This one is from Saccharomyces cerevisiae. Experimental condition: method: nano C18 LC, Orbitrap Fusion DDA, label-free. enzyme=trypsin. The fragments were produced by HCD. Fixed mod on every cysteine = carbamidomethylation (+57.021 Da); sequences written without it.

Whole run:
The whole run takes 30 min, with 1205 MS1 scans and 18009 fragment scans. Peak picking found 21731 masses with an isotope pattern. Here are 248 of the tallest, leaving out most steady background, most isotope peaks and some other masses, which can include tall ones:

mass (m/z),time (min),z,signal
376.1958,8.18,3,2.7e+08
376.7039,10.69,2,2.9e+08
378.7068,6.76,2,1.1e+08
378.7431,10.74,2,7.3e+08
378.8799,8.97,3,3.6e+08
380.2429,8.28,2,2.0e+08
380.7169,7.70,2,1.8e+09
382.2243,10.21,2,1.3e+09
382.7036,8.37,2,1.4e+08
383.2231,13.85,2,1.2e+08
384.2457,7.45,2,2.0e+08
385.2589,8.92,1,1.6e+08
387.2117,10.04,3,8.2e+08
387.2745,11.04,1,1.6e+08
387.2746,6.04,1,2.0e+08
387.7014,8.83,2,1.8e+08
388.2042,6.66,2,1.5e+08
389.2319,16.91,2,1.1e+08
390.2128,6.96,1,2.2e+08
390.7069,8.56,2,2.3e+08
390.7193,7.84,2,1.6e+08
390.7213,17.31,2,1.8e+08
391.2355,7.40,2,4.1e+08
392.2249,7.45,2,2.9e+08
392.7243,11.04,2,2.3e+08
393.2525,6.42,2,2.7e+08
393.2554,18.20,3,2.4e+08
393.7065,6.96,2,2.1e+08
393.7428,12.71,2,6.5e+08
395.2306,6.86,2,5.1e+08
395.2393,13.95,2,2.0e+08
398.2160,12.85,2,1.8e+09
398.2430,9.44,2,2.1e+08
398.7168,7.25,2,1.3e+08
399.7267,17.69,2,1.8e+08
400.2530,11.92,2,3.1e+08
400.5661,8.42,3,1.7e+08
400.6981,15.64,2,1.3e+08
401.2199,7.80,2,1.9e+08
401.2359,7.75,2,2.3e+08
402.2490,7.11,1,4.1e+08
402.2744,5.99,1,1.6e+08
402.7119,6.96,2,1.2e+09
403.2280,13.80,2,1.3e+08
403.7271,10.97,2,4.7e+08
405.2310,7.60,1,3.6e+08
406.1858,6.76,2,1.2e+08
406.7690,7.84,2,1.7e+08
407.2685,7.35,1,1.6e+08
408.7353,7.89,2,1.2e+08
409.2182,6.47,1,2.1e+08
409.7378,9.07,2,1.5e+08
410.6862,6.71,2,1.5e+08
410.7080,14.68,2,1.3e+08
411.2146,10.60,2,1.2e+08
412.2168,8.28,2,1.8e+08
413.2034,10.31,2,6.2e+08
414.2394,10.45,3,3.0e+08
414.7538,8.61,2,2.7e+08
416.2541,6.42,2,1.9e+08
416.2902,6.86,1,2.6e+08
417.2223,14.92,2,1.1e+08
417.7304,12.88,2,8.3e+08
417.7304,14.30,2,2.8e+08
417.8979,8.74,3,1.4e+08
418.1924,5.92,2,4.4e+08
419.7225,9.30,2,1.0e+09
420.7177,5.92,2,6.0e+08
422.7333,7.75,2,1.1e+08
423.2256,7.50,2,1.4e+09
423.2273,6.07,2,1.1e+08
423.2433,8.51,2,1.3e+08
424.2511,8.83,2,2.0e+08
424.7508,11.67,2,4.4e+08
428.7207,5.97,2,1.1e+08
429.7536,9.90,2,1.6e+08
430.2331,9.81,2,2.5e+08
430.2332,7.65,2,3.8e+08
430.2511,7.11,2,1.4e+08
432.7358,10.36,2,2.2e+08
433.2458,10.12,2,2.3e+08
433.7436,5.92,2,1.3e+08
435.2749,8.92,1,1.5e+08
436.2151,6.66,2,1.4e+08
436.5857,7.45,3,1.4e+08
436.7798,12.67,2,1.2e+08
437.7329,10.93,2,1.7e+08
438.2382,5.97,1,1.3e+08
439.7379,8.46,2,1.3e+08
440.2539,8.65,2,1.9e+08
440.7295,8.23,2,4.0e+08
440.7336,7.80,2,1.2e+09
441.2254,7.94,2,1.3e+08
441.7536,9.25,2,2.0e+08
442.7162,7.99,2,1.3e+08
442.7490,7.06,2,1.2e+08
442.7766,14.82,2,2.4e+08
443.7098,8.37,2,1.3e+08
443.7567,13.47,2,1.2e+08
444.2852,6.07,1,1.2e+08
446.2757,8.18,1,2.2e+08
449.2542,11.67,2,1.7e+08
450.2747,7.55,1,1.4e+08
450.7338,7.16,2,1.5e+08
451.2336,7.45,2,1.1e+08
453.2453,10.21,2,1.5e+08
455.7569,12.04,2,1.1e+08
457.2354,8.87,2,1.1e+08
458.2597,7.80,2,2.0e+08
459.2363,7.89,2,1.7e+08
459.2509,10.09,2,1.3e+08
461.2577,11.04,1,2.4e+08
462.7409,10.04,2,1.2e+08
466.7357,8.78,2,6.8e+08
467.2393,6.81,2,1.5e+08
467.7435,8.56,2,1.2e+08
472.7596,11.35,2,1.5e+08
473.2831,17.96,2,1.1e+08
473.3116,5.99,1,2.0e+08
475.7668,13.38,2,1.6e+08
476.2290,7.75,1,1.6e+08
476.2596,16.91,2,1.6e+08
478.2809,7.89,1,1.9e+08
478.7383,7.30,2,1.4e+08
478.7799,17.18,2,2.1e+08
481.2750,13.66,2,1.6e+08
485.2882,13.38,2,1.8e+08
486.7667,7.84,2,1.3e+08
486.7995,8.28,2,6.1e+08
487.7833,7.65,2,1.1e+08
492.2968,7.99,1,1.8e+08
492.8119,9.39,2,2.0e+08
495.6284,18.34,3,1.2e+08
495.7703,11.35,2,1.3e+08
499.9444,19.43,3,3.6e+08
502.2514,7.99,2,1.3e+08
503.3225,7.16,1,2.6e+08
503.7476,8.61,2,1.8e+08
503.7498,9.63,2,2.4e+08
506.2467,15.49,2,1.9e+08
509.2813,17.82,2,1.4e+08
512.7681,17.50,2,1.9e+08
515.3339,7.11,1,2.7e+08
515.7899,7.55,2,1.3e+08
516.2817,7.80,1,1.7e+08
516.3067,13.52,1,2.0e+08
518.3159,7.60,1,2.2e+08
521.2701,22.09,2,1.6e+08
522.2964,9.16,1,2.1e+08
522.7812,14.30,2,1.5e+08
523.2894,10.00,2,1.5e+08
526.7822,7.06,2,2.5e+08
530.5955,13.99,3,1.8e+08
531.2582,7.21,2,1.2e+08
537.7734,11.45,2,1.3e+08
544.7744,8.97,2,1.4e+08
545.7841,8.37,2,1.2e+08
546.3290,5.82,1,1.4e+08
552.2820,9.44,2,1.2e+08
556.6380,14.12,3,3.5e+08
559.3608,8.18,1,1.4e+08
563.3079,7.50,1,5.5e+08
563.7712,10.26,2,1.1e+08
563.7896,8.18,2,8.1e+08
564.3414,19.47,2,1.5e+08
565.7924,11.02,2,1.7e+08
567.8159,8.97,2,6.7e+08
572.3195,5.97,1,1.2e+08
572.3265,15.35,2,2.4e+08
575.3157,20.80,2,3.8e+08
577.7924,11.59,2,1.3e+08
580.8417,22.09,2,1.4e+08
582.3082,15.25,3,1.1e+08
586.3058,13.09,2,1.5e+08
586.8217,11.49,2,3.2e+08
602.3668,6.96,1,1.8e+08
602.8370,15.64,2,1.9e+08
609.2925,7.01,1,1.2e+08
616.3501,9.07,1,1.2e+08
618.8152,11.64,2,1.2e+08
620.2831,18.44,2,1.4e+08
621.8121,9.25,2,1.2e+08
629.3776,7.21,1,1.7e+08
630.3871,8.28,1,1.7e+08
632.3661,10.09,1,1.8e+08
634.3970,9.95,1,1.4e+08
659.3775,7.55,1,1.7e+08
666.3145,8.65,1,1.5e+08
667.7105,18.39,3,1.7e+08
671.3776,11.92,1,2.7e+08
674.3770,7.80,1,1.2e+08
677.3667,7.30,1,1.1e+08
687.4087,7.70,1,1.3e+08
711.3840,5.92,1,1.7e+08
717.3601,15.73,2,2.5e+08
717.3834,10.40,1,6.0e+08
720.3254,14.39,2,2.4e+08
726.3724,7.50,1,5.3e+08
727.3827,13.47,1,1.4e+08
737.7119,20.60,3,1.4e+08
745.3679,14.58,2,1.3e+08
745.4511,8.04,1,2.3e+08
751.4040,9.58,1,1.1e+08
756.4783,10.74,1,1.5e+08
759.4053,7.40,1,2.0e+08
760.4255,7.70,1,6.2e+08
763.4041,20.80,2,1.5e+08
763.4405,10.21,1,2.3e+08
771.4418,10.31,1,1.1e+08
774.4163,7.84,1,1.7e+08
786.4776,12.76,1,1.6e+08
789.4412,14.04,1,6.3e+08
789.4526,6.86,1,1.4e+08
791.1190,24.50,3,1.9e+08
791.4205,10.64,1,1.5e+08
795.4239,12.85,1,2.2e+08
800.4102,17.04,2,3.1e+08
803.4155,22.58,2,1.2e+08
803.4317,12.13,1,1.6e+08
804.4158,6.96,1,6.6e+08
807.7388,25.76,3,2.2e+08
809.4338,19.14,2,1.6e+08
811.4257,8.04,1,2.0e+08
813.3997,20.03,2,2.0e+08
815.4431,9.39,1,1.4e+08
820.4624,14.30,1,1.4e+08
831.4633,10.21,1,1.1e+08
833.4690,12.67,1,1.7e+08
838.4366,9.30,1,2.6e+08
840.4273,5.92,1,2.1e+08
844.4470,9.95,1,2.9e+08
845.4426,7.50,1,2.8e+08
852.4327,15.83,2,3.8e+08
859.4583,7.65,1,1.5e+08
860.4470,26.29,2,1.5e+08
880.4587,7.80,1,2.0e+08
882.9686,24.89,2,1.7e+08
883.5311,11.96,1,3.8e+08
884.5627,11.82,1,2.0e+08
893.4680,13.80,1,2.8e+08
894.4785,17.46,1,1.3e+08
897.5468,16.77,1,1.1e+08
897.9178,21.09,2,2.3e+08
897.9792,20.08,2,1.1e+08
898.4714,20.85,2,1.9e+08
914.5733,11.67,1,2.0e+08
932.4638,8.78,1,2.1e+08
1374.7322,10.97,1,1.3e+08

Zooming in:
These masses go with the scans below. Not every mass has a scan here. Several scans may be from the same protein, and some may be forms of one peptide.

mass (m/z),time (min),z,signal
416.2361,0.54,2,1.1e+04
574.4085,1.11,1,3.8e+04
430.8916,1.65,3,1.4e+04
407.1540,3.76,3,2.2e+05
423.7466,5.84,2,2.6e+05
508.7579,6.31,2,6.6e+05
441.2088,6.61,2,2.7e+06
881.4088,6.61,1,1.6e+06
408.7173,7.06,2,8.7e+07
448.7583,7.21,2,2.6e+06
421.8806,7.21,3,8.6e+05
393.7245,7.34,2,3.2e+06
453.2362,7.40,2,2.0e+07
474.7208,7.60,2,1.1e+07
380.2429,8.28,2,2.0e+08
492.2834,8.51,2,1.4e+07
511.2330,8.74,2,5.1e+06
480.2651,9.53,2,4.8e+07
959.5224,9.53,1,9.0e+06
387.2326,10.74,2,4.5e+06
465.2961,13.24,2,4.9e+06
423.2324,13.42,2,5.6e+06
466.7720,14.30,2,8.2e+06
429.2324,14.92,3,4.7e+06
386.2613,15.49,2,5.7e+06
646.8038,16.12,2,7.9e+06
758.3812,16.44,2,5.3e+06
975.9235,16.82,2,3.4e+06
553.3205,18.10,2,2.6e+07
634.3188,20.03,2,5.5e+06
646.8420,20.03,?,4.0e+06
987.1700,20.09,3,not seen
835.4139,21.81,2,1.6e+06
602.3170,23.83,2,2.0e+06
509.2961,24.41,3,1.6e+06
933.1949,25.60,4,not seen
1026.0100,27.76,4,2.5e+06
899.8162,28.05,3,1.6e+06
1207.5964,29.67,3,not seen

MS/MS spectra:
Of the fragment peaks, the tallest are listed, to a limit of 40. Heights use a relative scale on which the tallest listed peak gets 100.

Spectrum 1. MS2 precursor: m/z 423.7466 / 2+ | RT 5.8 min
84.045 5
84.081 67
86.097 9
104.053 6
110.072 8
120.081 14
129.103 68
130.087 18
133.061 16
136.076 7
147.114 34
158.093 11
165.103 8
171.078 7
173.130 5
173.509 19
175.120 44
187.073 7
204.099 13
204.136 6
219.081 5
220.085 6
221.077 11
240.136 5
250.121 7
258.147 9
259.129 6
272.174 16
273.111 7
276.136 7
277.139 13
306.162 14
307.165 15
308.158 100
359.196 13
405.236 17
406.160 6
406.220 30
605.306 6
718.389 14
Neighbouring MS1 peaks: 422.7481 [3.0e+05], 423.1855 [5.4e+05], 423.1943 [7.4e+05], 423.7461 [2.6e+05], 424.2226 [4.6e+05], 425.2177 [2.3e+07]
Matches: {"KQRSAEK": "40%", "KITSNQR": "5%"}
The evidence is split between these peptides.
Protein: Pre-mRNA-splicing factor SPP381 (SPP381, P38282), if the peptide is right
Marked peaks (top candidate):
147.114  y1
718.389  y6
129.103  y1-H2O
130.087  y1-NH3
258.147  y2-H2O
259.129  y2-NH3
240.136  b2-NH3
84.045  Imm-E-H2O
84.081  Imm-K-NH3

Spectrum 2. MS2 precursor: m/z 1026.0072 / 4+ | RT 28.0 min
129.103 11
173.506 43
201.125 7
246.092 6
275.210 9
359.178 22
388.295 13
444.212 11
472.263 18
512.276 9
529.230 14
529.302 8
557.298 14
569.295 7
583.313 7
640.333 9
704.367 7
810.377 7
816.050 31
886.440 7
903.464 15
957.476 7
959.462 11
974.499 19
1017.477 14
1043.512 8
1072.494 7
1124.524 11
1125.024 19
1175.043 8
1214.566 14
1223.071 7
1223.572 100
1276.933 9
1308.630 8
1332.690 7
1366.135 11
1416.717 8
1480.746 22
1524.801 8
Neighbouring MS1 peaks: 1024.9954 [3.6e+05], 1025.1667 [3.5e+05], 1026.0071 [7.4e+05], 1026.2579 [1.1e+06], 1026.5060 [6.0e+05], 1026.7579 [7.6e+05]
Matches: {"LSENIFAQAPSIVDGLPTSQN[Deamidated]GFEDHWNAEEVTDLKK": "85%"}
Protein: Adenosylmethionine-8-amino-7-oxononanoate aminotransferase (BIO3, P50277)
Marked peaks:
275.210  y2
388.295  y3
1332.690  y11
959.462  y16(2+)
1124.524  y19(2+)
1175.043  y20(2+)
1223.572  y21(2+)
816.050  y21(3+)
1308.630  y23(2+)
1366.135  y24(2+)
201.125  b2
444.212  b4
557.298  b5
704.367  b6
903.464  b8
974.499  b9
129.103  y1-H2O
472.263  y8-H2O(2+)
1072.494  y18-NH3(2+)
1214.566  y21-H2O(2+)
886.440  b8-NH3
957.476  b9-NH3
529.302  a5
512.276  internal PSIVD
529.230  internal PTSQN[Deamidated]
569.295  internal PSIVDG
1125.024  y19(2+) iso1

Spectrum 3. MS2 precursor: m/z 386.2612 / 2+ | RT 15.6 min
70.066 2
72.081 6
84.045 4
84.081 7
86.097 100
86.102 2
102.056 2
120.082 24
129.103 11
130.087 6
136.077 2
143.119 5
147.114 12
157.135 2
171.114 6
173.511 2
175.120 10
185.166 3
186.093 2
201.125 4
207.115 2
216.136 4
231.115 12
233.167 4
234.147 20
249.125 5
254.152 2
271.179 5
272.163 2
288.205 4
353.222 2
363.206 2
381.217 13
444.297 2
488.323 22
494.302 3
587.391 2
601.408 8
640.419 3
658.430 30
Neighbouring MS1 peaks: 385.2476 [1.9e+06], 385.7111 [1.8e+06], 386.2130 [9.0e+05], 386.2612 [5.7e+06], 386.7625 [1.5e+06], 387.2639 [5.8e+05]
Matches: {"LGLTVIR": "85%"}
Protein: LSM complex subunit LSM7 (LSM7, P53905)
Marked peaks:
175.120  y1
288.205  y2
488.323  y4
601.408  y5
658.430  y6
171.114  b2
271.179  y2-NH3
640.419  y6-H2O
143.119  a2
201.125  internal TV
254.152  internal GLT-H2O
272.163  internal GLT
72.081  Imm-V
86.097  Imm-L/I

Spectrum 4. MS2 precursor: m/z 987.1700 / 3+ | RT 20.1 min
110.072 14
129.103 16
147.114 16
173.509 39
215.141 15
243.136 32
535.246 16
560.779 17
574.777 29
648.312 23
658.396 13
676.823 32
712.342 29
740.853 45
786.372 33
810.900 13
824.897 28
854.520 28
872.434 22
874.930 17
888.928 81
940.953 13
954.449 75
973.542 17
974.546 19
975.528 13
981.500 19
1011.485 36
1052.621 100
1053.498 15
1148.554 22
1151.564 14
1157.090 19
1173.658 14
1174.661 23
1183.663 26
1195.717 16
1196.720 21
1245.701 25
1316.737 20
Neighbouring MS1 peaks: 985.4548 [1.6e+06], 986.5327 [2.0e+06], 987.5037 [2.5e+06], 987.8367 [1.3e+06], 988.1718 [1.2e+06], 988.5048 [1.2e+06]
Matches: {"[Acetyl]-SLEREEPQHFGAGPAQMPTPVLQQAAK": "99%"}
Protein: Phosphoserine aminotransferase (SER1, P33330)
Marked peaks:
147.114  y1
658.396  y6
854.520  y8
1052.621  y10
1183.663  y11
243.136  b2
786.372  b6
1011.485  b8
1148.554  b9
574.777  b9(2+)
648.312  b10(2+)
676.823  b11(2+)
712.342  b12(2+)
740.853  b13(2+)
824.897  b15(2+)
888.928  b16(2+)
954.449  b17(2+)
1053.498  b19(2+)
1151.564  b21(2+)
129.103  y1-H2O
215.141  a2
981.500  precursor-NH3(3+)
110.072  Imm-H

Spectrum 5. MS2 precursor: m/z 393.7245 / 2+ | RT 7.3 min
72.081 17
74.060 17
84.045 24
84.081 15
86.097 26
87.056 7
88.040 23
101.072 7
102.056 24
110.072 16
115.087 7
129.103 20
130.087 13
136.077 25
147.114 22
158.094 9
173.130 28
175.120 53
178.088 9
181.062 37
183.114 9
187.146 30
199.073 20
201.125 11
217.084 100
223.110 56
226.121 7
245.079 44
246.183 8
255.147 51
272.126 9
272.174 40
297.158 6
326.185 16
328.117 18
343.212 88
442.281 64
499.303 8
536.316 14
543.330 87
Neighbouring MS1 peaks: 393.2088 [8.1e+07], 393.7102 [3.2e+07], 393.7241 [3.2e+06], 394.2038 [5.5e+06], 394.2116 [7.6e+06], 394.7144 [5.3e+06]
Matches: {"TIPQAEK": "60%"}
Protein: Adenylate kinase (ADK1, P07170), if the peptide is right
Marked peaks:
147.114  y1
129.103  y1-H2O
130.087  y1-NH3
74.060  a1
187.146  a2
84.045  Imm-E-H2O
84.081  Imm-K-NH3
86.097  Imm-L/I
101.072  Imm-Q
102.056  Imm-E

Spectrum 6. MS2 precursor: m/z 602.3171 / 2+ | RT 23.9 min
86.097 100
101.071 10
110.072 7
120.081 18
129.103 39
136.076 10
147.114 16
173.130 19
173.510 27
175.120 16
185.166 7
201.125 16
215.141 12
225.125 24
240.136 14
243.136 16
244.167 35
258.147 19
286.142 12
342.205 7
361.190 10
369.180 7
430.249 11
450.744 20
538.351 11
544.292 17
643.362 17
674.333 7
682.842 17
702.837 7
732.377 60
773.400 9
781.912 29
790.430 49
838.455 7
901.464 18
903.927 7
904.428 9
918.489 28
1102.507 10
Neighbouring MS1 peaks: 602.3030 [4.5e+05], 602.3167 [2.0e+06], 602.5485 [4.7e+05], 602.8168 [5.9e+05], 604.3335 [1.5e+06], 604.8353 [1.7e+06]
Matches: {"N[Deamidated]GIQFVNWPK": "98%"}
Protein: Phosphatidylinositol-3-phosphatase SAC1 (SAC1, P32368)
Marked peaks:
147.114  y1
244.167  y2
430.249  y3
544.292  y4
643.362  y5
790.430  y6
918.489  y7
286.142  b3
129.103  y1-H2O
773.400  y6-NH3
901.464  y7-NH3
258.147  a3
361.190  internal FVN
86.097  Imm-L/I
101.071  Imm-Q
120.081  Imm-F

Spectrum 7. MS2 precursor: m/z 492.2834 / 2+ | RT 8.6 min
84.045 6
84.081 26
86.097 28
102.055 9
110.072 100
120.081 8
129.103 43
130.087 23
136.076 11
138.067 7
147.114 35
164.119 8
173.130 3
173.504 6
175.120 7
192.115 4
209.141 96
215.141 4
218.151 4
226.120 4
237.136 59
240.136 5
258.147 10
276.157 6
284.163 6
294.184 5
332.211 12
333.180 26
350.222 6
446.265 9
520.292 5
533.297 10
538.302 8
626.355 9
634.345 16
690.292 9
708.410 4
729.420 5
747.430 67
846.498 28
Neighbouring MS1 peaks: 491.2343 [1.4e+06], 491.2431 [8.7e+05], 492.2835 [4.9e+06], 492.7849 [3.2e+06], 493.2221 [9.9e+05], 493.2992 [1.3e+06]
Matches: {"HVLTSIGEK": "99%"}
Protein: Calmodulin (CMD1, P06787)
Marked peaks:
147.114  y1
276.157  y2
333.180  y3
446.265  y4
533.297  y5
634.345  y6
747.430  y7
846.498  y8
237.136  b2
350.222  b3
538.302  b5
708.410  b7
129.103  y1-H2O
130.087  y1-NH3
258.147  y2-H2O
729.420  y7-H2O
332.211  b3-H2O
520.292  b5-H2O
209.141  a2
215.141  internal LT
84.045  Imm-E-H2O
84.081  Imm-K-NH3
86.097  Imm-L/I
102.055  Imm-E
110.072  Imm-H

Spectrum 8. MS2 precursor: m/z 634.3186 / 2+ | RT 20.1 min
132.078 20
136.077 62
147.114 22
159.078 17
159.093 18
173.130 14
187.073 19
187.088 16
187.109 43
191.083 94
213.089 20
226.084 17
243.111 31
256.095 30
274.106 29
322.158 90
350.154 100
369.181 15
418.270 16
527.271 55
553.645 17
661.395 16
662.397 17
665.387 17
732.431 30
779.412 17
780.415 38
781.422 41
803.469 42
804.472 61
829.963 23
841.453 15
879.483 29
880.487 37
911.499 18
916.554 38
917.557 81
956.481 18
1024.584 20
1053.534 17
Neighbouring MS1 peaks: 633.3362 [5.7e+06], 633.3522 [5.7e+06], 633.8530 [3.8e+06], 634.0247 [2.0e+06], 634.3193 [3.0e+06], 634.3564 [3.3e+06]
Matches: {"DVPDFEGVYVK": "90%"}
Protein: Isoleucine--tRNA ligase, cytoplasmic (ILS1, P09436)
Marked peaks:
147.114  y1
841.453  y7
956.481  y8
1053.534  y9
527.271  y9(2+)
187.109  a2
136.077  Imm-Y

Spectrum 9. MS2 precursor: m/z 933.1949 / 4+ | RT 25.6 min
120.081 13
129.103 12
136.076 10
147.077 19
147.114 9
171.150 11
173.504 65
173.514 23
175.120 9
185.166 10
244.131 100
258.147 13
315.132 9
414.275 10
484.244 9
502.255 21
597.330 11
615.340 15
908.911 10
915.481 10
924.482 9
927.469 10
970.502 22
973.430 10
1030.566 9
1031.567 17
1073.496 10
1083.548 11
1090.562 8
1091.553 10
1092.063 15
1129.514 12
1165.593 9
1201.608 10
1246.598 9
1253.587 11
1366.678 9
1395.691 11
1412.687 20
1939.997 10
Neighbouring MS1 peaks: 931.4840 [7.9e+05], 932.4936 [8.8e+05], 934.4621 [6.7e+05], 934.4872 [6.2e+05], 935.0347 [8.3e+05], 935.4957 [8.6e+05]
Matches: {"VVEDDKVSLDDLQQSIEEDEDHVQSTDIAAMQK": "60%"}
Protein: Elongation factor 1-beta (EFB1, P32471), if the peptide is right
Marked peaks:
147.114  y1
908.911  y16(2+)
973.430  y17(2+)
1073.496  y19(2+)
129.103  y1-H2O
258.147  y2-NH3
171.150  a2

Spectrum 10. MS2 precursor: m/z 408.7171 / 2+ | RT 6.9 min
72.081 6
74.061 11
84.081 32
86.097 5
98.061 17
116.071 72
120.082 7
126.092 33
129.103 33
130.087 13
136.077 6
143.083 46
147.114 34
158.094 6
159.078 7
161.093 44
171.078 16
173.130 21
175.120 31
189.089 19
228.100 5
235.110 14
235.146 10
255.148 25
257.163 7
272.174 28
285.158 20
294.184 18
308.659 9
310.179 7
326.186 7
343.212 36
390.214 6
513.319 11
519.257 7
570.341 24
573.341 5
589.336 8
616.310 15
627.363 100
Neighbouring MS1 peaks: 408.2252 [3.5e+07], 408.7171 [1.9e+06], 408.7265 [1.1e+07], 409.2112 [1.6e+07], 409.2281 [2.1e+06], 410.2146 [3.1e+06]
Matches: {"TVPEQSR": "90%"}
Protein: Small glutamine-rich tetratricopeptide repeat-containing protein 2 (SGT2, Q12118)
Marked peaks:
175.120  y1
390.214  y3
519.257  y4
616.310  y5
308.659  y5(2+)
158.094  y1-NH3
74.061  a1
173.130  a2
72.081  Imm-V

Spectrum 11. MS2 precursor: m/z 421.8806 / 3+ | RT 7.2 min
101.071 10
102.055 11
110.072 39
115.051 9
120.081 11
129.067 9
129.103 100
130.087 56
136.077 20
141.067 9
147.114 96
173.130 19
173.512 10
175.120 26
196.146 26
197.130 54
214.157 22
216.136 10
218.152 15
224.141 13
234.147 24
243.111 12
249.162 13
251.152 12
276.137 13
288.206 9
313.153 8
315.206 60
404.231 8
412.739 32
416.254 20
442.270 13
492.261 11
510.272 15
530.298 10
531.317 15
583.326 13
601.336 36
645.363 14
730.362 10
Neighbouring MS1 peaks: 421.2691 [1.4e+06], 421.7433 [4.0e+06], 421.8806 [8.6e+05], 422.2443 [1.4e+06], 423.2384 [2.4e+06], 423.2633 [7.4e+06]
Matches: {"TTNTNSPNSISK": "90%"}
Protein: Inhibitory regulator protein IRA1 (IRA1, P18963)
Marked peaks:
147.114  y1
234.147  y2
645.363  y6
129.103  y1-H2O
130.087  y1-NH3
216.136  y2-H2O
416.254  y4-H2O
530.298  y5-H2O

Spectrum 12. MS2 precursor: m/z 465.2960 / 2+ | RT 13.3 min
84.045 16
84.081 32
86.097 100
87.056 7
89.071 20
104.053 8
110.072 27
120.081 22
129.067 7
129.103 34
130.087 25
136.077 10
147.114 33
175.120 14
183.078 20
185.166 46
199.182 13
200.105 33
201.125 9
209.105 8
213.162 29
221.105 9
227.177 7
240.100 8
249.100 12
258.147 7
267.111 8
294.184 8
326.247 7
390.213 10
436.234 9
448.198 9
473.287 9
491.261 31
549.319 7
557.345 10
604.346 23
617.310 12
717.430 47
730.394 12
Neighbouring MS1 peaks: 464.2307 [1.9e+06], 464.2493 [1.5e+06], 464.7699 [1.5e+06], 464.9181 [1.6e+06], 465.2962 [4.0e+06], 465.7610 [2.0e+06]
Matches: {"VILITGASR": "99%"}
Protein: Benzil reductase ((S)-benzoin forming) IRC24 (IRC24, P40580)
Marked peaks:
175.120  y1
390.213  y4
491.261  y5
604.346  y6
717.430  y7
213.162  b2
326.247  b3
185.166  a2
129.067  internal GA
199.182  internal IL-CO
227.177  internal IL
86.097  Imm-L/I

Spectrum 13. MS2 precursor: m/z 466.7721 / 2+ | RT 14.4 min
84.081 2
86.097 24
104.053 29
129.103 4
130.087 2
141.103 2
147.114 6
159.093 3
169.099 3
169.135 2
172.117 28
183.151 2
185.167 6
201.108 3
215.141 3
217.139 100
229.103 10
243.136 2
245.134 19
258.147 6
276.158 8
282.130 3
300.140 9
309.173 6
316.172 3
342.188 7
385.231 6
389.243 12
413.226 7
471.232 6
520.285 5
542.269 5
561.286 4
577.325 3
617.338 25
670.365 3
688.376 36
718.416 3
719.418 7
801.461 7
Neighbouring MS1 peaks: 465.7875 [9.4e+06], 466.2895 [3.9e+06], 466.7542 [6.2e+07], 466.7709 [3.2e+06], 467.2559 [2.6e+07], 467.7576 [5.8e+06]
Matches: {"ELITSLEK": "99%"}
Protein: Glycine dehydrogenase (decarboxylating), mitochondrial (GCV2, P49095)
Marked peaks:
147.114  y1
276.158  y2
389.243  y3
577.325  y5
243.136  b2
129.103  y1-H2O
130.087  y1-NH3
258.147  y2-H2O
215.141  a2
84.081  Imm-K-NH3
86.097  Imm-L/I

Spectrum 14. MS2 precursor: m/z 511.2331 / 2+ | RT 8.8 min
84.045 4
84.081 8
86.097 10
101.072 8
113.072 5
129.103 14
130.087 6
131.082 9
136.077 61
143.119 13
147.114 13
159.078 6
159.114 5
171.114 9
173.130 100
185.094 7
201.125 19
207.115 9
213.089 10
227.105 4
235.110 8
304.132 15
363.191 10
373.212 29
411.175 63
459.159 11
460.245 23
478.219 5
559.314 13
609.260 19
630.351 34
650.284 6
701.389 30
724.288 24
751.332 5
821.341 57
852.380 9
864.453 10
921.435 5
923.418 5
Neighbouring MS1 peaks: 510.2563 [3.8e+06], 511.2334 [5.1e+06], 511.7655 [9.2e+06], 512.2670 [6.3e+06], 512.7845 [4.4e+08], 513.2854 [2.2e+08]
Matches: {"TVPDMDSEK": "99%"}
Protein: Cys-Gly metallodipeptidase DUG1 (DUG1, P43616)
Marked peaks:
147.114  y1
363.191  y3
478.219  y4
609.260  y5
724.288  y6
821.341  y7
411.175  y7(2+)
201.125  b2
129.103  y1-H2O
130.087  y1-NH3
173.130  a2
185.094  internal PD-CO
213.089  internal PD
459.159  internal PDMD
84.045  Imm-E-H2O
84.081  Imm-K-NH3
Likely co-fragmented peptide: GTYAAVSPEK, charge 2, m/z 511.77; its peaks: b2 159.078, y3 373.212, y4 460.245, y5 559.314, y6 630.351, y7 701.389, y8 864.453

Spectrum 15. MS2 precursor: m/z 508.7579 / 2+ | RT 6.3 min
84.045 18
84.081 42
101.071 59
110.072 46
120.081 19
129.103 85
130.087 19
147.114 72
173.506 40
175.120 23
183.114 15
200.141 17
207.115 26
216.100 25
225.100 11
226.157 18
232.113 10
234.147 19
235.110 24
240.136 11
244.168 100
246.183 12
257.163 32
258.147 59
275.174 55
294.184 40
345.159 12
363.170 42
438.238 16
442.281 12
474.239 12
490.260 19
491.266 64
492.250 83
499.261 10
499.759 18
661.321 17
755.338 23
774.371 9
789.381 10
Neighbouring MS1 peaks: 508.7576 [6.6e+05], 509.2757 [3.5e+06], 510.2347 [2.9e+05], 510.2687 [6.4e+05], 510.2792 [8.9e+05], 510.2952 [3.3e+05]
Matches: {"QVQSQSDPK": "99%"}
Protein: Translation machinery-associated protein 46 (TMA46, Q12000)
Marked peaks:
147.114  y1
244.168  y2
661.321  y6
789.381  y7
129.103  y1-H2O
130.087  y1-NH3
226.157  y2-H2O
755.338  b7-H2O
101.071  a1
200.141  a2
499.759  precursor-H2O(2+)
84.045  Imm-Q-NH3
84.081  Imm-K-NH3

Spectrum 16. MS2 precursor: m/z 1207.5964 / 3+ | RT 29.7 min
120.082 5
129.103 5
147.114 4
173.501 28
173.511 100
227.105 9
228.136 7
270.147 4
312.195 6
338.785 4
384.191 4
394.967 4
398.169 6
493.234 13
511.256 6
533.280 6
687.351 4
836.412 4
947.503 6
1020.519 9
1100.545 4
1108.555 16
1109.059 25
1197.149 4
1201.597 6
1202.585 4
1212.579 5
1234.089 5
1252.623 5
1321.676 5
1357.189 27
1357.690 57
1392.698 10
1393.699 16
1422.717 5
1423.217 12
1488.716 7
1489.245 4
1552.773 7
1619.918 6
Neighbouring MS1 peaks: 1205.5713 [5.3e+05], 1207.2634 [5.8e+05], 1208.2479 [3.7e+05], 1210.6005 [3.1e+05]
Matches: {"LNSTVEMMPITWPQFSNIHPFQPSNQVQGYK via the M+2 peak": "70%", "LNSTVEMMPITWPQFSN[Deamidated]IHPFQPSNQVQGYK via the M+1 peak": "10%"}
Deamidation and a 13C precursor both add about 1 Da.
Protein: Glycine dehydrogenase (decarboxylating), mitochondrial (GCV2, P49095), if the peptide is right
Marked peaks (top candidate):
147.114  y1
1020.519  y9
1392.698  y12
1108.555  y19(2+)
1201.597  y20(2+)
1357.189  y23(2+)
1422.717  y24(2+)
228.136  b2
129.103  y1-H2O
312.195  internal PIT
687.351  internal PQFSNI
120.082  Imm-F
1109.059  y19(2+) iso1
1357.690  y23(2+) iso1
1393.699  y12 iso1
1423.217  y24(2+) iso1

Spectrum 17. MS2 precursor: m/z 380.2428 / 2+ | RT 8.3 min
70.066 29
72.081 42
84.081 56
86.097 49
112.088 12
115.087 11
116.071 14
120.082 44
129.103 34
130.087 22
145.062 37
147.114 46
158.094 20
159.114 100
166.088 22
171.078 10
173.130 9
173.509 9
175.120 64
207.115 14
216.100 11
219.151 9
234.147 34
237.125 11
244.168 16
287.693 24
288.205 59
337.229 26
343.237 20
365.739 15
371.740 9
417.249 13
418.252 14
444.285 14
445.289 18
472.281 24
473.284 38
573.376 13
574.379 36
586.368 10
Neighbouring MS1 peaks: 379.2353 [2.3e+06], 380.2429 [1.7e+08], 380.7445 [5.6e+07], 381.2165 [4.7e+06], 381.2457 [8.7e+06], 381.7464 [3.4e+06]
Matches: {"LAVSTIR": "50%", "LAVSTLR": "30%"}
Mass alone cannot separate the I and L versions.
Protein: Transketolase 1 (TKL1, P23254) (or a close relative), if the peptide is right
Marked peaks (top candidate):
175.120  y1
288.205  y2
472.281  b5
158.094  y1-NH3
444.285  a5
72.081  Imm-V
86.097  Imm-L/I
112.088  Imm-R-NH3

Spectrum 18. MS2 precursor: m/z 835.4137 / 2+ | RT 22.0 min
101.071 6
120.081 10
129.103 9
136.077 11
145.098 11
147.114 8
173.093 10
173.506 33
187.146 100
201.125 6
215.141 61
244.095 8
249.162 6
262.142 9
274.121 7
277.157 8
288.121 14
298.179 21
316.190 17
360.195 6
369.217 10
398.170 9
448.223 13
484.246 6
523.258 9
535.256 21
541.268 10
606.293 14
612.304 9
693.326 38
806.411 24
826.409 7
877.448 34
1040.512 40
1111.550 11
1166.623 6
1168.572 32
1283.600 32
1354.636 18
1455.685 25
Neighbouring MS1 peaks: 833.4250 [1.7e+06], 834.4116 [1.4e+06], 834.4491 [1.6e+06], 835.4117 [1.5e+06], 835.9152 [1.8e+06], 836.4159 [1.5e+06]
Matches: {"TLTADGAYALSASWDK": "99%"}
Protein: Small ribosomal subunit protein RACK1 (ASC1, P38011)
Marked peaks:
147.114  y1
262.142  y2
448.223  y3
535.256  y4
606.293  y5
693.326  y6
806.411  y7
877.448  y8
1040.512  y9
1111.550  y10
1168.572  y11
1283.600  y12
1354.636  y13
1455.685  y14
215.141  b2
316.190  b3
129.103  y1-H2O
298.179  b3-H2O
369.217  b4-H2O
484.246  b5-H2O
541.268  b6-H2O
612.304  b7-H2O
187.146  a2
826.409  precursor-H2O(2+)
145.098  internal TA-CO
173.093  internal TA
201.125  internal LS
244.095  internal ADG
274.121  internal SW
288.121  internal TAD
136.077  Imm-Y

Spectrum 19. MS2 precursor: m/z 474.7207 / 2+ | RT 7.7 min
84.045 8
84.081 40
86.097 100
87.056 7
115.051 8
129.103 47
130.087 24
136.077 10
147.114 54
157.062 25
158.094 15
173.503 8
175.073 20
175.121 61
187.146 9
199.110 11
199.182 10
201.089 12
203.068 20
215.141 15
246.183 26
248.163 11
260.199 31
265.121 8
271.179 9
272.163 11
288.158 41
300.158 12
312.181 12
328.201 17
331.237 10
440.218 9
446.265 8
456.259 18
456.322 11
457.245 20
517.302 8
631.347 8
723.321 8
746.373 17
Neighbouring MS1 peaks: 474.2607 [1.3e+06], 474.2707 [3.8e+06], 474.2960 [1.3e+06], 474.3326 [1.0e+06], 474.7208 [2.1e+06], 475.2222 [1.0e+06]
Matches: {"SDDNADALK": "99%"}
Protein: Adenylate kinase (ADK1, P07170)
Marked peaks:
147.114  y1
260.199  y2
331.237  y3
446.265  y4
517.302  y5
631.347  y6
746.373  y7
203.068  b2
129.103  y1-H2O
130.087  y1-NH3
175.073  a2
300.158  internal DAL
84.081  Imm-K-NH3
86.097  Imm-L/I
87.056  Imm-N

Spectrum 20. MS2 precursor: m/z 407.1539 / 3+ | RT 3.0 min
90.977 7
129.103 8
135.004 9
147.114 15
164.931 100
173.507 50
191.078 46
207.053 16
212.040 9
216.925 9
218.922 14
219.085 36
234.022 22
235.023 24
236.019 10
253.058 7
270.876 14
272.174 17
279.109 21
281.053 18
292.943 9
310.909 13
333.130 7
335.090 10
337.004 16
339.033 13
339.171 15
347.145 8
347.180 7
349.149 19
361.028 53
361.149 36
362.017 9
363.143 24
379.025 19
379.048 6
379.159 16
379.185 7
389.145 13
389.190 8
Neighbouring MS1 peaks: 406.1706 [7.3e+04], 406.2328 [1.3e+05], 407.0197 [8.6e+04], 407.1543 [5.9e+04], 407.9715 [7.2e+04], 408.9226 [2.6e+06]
Matches: no confident match

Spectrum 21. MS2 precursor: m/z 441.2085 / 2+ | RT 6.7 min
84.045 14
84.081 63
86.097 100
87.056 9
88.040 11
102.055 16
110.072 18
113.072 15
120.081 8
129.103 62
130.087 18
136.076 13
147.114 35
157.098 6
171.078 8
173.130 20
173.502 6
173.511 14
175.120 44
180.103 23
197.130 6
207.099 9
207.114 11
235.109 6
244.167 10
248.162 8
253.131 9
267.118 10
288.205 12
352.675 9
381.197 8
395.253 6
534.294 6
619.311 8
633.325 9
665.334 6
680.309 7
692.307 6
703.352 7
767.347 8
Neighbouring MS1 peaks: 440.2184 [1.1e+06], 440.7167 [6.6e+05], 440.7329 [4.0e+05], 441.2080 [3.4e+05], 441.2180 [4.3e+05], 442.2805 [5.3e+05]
Matches: {"TM[Oxidation]IDSGNK": "90%"}
Protein: Protein BCP1 (BCP1, Q06338)
Marked peaks:
147.114  y1
633.325  y6
129.103  y1-H2O
130.087  y1-NH3
84.081  Imm-K-NH3
86.097  Imm-L/I
87.056  Imm-N
88.040  Imm-D

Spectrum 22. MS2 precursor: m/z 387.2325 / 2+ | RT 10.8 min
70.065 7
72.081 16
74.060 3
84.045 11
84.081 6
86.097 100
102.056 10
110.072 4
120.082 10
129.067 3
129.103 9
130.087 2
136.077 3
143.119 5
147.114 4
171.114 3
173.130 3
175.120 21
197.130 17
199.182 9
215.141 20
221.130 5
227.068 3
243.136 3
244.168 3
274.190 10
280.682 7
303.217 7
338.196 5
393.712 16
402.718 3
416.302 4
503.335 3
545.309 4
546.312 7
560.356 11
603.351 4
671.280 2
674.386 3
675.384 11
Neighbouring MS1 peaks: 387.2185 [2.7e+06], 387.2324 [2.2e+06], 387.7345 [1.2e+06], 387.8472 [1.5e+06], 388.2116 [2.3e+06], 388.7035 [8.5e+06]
Matches: {"VALTDVR": "95%"}
Protein: Periodic tryptophan protein 1 (PWP1, P21304)
Marked peaks:
175.120  y1
274.190  y2
603.351  y5
674.386  y6
171.114  b2
143.119  a2
197.130  internal LT-H2O
215.141  internal LT
72.081  Imm-V
74.060  Imm-T
86.097  Imm-L/I
Likely co-fragmented peptide: ELLEDGSIKR, charge 3, m/z 387.22; its peaks: b2 243.136, y2 303.217, y3 416.302, y4 503.335, y5 560.356, y6 675.384

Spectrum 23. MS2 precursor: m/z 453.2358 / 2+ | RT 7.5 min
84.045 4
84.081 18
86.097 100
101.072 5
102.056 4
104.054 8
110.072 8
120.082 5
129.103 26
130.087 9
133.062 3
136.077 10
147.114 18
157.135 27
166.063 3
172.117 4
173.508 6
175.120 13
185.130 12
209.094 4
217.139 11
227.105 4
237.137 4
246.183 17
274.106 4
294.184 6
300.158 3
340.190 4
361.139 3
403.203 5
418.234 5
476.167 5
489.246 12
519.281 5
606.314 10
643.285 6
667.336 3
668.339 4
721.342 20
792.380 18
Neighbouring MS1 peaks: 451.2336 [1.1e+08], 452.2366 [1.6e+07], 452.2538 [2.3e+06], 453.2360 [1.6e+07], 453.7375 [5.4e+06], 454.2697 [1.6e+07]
Matches: {"LADSTGDVK": "99%"}
Protein: V-type proton ATPase catalytic subunit A (VMA1, P17255)
Marked peaks:
147.114  y1
246.183  y2
418.234  y4
519.281  y5
606.314  y6
721.342  y7
792.380  y8
185.130  b2
300.158  b3
129.103  y1-H2O
130.087  y1-NH3
157.135  a2
274.106  internal ADS
361.139  internal DSTG
84.081  Imm-K-NH3
86.097  Imm-L/I

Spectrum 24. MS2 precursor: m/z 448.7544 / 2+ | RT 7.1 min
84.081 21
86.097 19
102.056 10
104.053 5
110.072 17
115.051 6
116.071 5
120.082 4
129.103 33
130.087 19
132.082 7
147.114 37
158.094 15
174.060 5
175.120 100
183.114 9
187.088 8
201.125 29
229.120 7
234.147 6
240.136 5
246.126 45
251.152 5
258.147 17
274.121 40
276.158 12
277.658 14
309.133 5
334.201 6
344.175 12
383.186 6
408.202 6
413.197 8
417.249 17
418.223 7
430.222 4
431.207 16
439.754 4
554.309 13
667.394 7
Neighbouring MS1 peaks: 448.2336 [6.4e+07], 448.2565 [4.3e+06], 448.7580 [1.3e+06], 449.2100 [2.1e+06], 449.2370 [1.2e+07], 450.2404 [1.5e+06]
Matches: {"KVDHIER": "45%", "EVLHGNVK via the M+1 peak": "10%"}
The evidence is split between these peptides.
Protein: GID complex subunit 9 (FYV10, P40492), if the peptide is right
Marked peaks (top candidate):
175.120  y1
417.249  y3
554.309  y4
277.658  y4(2+)
158.094  y1-NH3
439.754  precursor-H2O(2+)
84.081  Imm-K-NH3
86.097  Imm-L/I
102.056  Imm-E
110.072  Imm-H

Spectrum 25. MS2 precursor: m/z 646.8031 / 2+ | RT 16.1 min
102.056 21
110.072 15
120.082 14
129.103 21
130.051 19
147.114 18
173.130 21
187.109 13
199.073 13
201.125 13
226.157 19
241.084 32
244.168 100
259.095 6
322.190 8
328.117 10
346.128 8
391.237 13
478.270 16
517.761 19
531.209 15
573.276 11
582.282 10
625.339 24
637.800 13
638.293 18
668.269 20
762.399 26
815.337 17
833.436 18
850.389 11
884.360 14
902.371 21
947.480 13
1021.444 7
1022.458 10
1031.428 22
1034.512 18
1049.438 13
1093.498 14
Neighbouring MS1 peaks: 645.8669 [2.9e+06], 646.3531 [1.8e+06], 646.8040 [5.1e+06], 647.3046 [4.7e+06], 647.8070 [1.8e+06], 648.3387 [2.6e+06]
Matches: {"[Acetyl]-SESNAHFSFPK": "99%"}
Protein: Isoleucine--tRNA ligase, cytoplasmic (ILS1, P09436)
Marked peaks:
147.114  y1
244.168  y2
391.237  y3
478.270  y4
625.339  y5
762.399  y6
833.436  y7
947.480  y8
1034.512  y9
517.761  y9(2+)
582.282  y10(2+)
130.051  b1
259.095  b2
346.128  b3
531.209  b5
668.269  b6
815.337  b7
902.371  b8
1049.438  b9
129.103  y1-H2O
226.157  y2-H2O
573.276  y10-H2O(2+)
241.084  b2-H2O
328.117  b3-H2O
884.360  b8-H2O
1031.428  b9-H2O
102.056  a1
1021.444  a9
637.800  precursor-H2O(2+)
638.293  precursor-NH3(2+)
110.072  Imm-H
120.082  Imm-F

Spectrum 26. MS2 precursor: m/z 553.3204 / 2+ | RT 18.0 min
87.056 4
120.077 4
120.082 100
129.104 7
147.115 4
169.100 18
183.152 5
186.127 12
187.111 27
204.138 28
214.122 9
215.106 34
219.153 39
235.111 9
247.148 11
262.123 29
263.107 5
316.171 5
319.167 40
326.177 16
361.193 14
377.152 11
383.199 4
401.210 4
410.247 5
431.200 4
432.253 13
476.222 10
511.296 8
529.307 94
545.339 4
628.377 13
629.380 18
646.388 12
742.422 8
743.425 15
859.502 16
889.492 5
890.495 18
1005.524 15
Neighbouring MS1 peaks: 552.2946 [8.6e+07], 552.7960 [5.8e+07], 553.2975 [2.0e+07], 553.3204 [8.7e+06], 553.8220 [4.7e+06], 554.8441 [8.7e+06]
Matches: {"FVNVTLIN[Deamidated]GK": "99%"}
Protein: a variant or close relative of Small ribosomal subunit protein eS30A (RPS30A, P0CX33)
Marked peaks:
147.115  y1
204.138  y2
319.167  y3
432.253  y4
545.339  y5
646.388  y6
859.502  y8
247.148  b2
361.193  b3
129.104  y1-H2O
186.127  y2-H2O
187.111  y2-NH3
628.377  y6-H2O
219.153  a2
214.122  internal VN
87.056  Imm-N
120.082  Imm-F

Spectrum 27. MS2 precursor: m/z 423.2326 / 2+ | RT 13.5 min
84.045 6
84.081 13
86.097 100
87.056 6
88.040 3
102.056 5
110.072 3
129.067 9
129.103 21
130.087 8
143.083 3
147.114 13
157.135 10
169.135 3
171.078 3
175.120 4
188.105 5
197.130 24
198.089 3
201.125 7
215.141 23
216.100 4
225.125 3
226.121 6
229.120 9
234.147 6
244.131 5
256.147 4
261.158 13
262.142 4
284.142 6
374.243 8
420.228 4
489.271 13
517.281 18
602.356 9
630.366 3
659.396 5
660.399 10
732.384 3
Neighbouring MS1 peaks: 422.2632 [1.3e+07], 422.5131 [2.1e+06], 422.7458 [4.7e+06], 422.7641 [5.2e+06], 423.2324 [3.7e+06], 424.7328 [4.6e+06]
Matches: {"NTLPWSK": "99%"}
Protein: Hsp90 co-chaperone HCH1 (HCH1, P53834)
Marked peaks:
147.114  y1
234.147  y2
420.228  y3
517.281  y4
630.366  y5
216.100  b2
129.103  y1-H2O
130.087  y1-NH3
198.089  b2-H2O
87.056  a1
188.105  a2
197.130  internal TL-H2O
215.141  internal TL
256.147  internal PW-CO
284.142  internal PW
84.081  Imm-K-NH3
86.097  Imm-L/I

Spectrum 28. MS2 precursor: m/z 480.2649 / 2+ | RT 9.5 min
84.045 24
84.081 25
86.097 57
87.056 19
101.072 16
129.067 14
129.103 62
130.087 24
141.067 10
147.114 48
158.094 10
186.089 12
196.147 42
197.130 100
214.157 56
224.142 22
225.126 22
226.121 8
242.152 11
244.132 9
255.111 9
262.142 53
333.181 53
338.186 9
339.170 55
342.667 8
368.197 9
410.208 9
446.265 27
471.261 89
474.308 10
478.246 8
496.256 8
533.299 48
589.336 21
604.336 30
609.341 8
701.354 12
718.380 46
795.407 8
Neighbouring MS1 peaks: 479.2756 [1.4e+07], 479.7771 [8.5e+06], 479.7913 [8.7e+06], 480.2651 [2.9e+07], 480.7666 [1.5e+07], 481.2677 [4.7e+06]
Matches: {"QLNASLADK": "99%"}
Protein: Elongation factor 1-beta (EFB1, P32471)
Marked peaks:
147.114  y1
262.142  y2
333.181  y3
446.265  y4
533.299  y5
604.336  y6
718.380  y7
242.152  b2
129.103  y1-H2O
130.087  y1-NH3
244.132  y2-H2O
701.354  y7-NH3
224.142  b2-H2O
225.126  b2-NH3
338.186  b3-H2O
339.170  b3-NH3
410.208  b4-NH3
496.256  b5-H2O
609.341  b6-H2O
795.407  b8-H2O
101.072  a1
214.157  a2
471.261  precursor-H2O(2+)
158.094  internal NA-CO
186.089  internal NA
84.045  Imm-Q-NH3
84.081  Imm-K-NH3
86.097  Imm-L/I
87.056  Imm-N

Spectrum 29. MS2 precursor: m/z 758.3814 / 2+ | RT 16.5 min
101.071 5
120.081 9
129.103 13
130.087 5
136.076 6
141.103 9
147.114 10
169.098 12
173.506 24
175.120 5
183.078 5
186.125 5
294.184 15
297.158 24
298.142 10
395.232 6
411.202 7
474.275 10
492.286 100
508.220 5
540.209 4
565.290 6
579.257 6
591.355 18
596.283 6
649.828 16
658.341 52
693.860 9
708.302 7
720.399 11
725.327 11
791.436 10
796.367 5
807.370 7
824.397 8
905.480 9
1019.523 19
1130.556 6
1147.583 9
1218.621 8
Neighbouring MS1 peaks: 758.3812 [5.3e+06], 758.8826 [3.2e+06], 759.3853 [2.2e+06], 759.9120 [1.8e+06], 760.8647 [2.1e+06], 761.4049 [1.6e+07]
Matches: {"[Acetyl]-SAPAQNNAEVPTFK": "99%"}
Protein: GTP-binding nuclear protein GSP2/CNR2 (GSP2, P32836)
Marked peaks:
147.114  y1
294.184  y2
395.232  y3
492.286  y4
591.355  y5
720.399  y6
791.436  y7
905.480  y8
1019.523  y9
1147.583  y10
1218.621  y11
658.341  y12(2+)
693.860  y13(2+)
298.142  b3
725.327  b7
796.367  b8
129.103  y1-H2O
130.087  y1-NH3
474.275  y4-H2O
1130.556  y10-NH3
565.290  y10-H2O(2+)
649.828  y12-NH3(2+)
183.078  b2-H2O
708.302  b7-NH3
141.103  internal AP-CO
169.098  internal AP
297.158  internal PAQ
411.202  internal PAQN
596.283  internal PAQNNA
101.071  Imm-Q
120.081  Imm-F

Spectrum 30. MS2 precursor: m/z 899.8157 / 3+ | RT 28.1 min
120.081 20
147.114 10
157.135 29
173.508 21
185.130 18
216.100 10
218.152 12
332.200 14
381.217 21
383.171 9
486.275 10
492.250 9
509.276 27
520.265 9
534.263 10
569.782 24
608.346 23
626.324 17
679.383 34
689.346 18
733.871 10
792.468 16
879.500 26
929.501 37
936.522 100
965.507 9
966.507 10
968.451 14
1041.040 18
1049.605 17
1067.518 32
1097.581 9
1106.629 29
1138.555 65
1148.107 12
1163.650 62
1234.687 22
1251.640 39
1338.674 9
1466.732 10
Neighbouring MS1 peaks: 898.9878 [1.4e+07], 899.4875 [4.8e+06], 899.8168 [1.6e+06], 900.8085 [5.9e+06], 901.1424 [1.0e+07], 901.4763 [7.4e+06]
Matches: {"SANLRAGHWAAISGAAGGLGSLAVQYAK": "90%"}
Protein: Alcohol dehydrogenase 2 (ADH2, P00331)
Marked peaks:
147.114  y1
218.152  y2
381.217  y3
509.276  y4
608.346  y5
679.383  y6
792.468  y7
879.500  y8
936.522  y9
1049.605  y10
1106.629  y11
1163.650  y12
1234.687  y13
492.250  y4-NH3
1148.107  y24-NH3(2+)
157.135  internal AI-CO
185.130  internal AI
216.100  internal SGA

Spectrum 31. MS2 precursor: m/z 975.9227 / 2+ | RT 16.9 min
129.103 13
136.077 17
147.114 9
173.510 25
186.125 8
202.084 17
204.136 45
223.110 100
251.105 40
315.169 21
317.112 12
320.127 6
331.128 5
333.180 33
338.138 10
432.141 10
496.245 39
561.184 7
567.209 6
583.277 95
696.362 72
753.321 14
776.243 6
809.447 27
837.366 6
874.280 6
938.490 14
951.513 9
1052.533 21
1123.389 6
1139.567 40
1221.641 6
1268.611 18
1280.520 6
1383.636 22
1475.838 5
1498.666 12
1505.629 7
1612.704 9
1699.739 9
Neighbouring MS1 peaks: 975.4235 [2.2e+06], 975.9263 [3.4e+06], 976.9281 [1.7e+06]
Matches: unidentified

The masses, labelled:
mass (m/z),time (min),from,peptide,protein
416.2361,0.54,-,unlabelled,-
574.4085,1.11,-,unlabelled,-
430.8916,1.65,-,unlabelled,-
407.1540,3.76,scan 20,unlabelled,-
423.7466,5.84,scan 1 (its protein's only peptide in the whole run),KQRSAEK (only a guess),"SPP381, if the peptide is right (rests on one peptide)"
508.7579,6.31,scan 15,QVQSQSDPK,TMA46
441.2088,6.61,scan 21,TM[Oxidation]IDSGNK,BCP1
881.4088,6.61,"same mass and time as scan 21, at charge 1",TM[Oxidation]IDSGNK,BCP1
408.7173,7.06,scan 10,TVPEQSR,SGT2
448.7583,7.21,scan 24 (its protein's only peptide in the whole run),KVDHIER (only a guess),"FYV10, if the peptide is right (rests on one peptide)"
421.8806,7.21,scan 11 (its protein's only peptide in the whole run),TTNTNSPNSISK,IRA1 (rests on one peptide)
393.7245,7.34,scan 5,TIPQAEK (uncertain),"ADK1, if the peptide is right"
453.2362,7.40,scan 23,LADSTGDVK,VMA1
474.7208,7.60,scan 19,SDDNADALK,ADK1
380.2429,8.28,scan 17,LAVSTIR (only a guess),"TKL1 (or a close relative), if the peptide is right"
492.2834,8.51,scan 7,HVLTSIGEK,CMD1
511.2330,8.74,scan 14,TVPDMDSEK,DUG1
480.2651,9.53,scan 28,QLNASLADK,EFB1
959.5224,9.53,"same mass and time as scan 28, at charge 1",QLNASLADK,EFB1
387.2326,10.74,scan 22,VALTDVR,PWP1
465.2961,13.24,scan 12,VILITGASR,IRC24
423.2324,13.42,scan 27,NTLPWSK,HCH1
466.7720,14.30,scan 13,ELITSLEK,GCV2
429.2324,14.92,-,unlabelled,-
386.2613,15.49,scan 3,LGLTVIR,LSM7
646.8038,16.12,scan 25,[Acetyl]-SESNAHFSFPK,ILS1
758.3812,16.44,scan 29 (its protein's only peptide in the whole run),[Acetyl]-SAPAQNNAEVPTFK,GSP2 (rests on one peptide)
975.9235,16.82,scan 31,unlabelled,-
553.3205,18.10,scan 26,FVNVTLIN[Deamidated]GK,a variant or close relative of RPS30A
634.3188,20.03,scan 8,DVPDFEGVYVK,ILS1
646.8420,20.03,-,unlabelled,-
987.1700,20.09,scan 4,[Acetyl]-SLEREEPQHFGAGPAQMPTPVLQQAAK,SER1
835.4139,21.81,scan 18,TLTADGAYALSASWDK,ASC1
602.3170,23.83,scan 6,N[Deamidated]GIQFVNWPK,SAC1
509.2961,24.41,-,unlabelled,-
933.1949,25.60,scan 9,VVEDDKVSLDDLQQSIEEDEDHVQSTDIAAMQK (uncertain),"EFB1, if the peptide is right"
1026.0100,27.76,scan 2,LSENIFAQAPSIVDGLPTSQN[Deamidated]GFEDHWNAEEVTDLKK,BIO3
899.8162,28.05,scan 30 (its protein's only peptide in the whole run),SANLRAGHWAAISGAAGGLGSLAVQYAK,ADH2 (rests on one peptide)
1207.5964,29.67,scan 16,LNSTVEMMPITWPQFSNIHPFQPSNQVQGYK via the M+2 peak (uncertain),"GCV2, if the peptide is right"

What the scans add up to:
- Scans 8 and 25: 2 peptides of Isoleucine--tRNA ligase, cytoplasmic (ILS1, P09436). These scans cover residues 2-12 and 362-372 of its 1072 residues.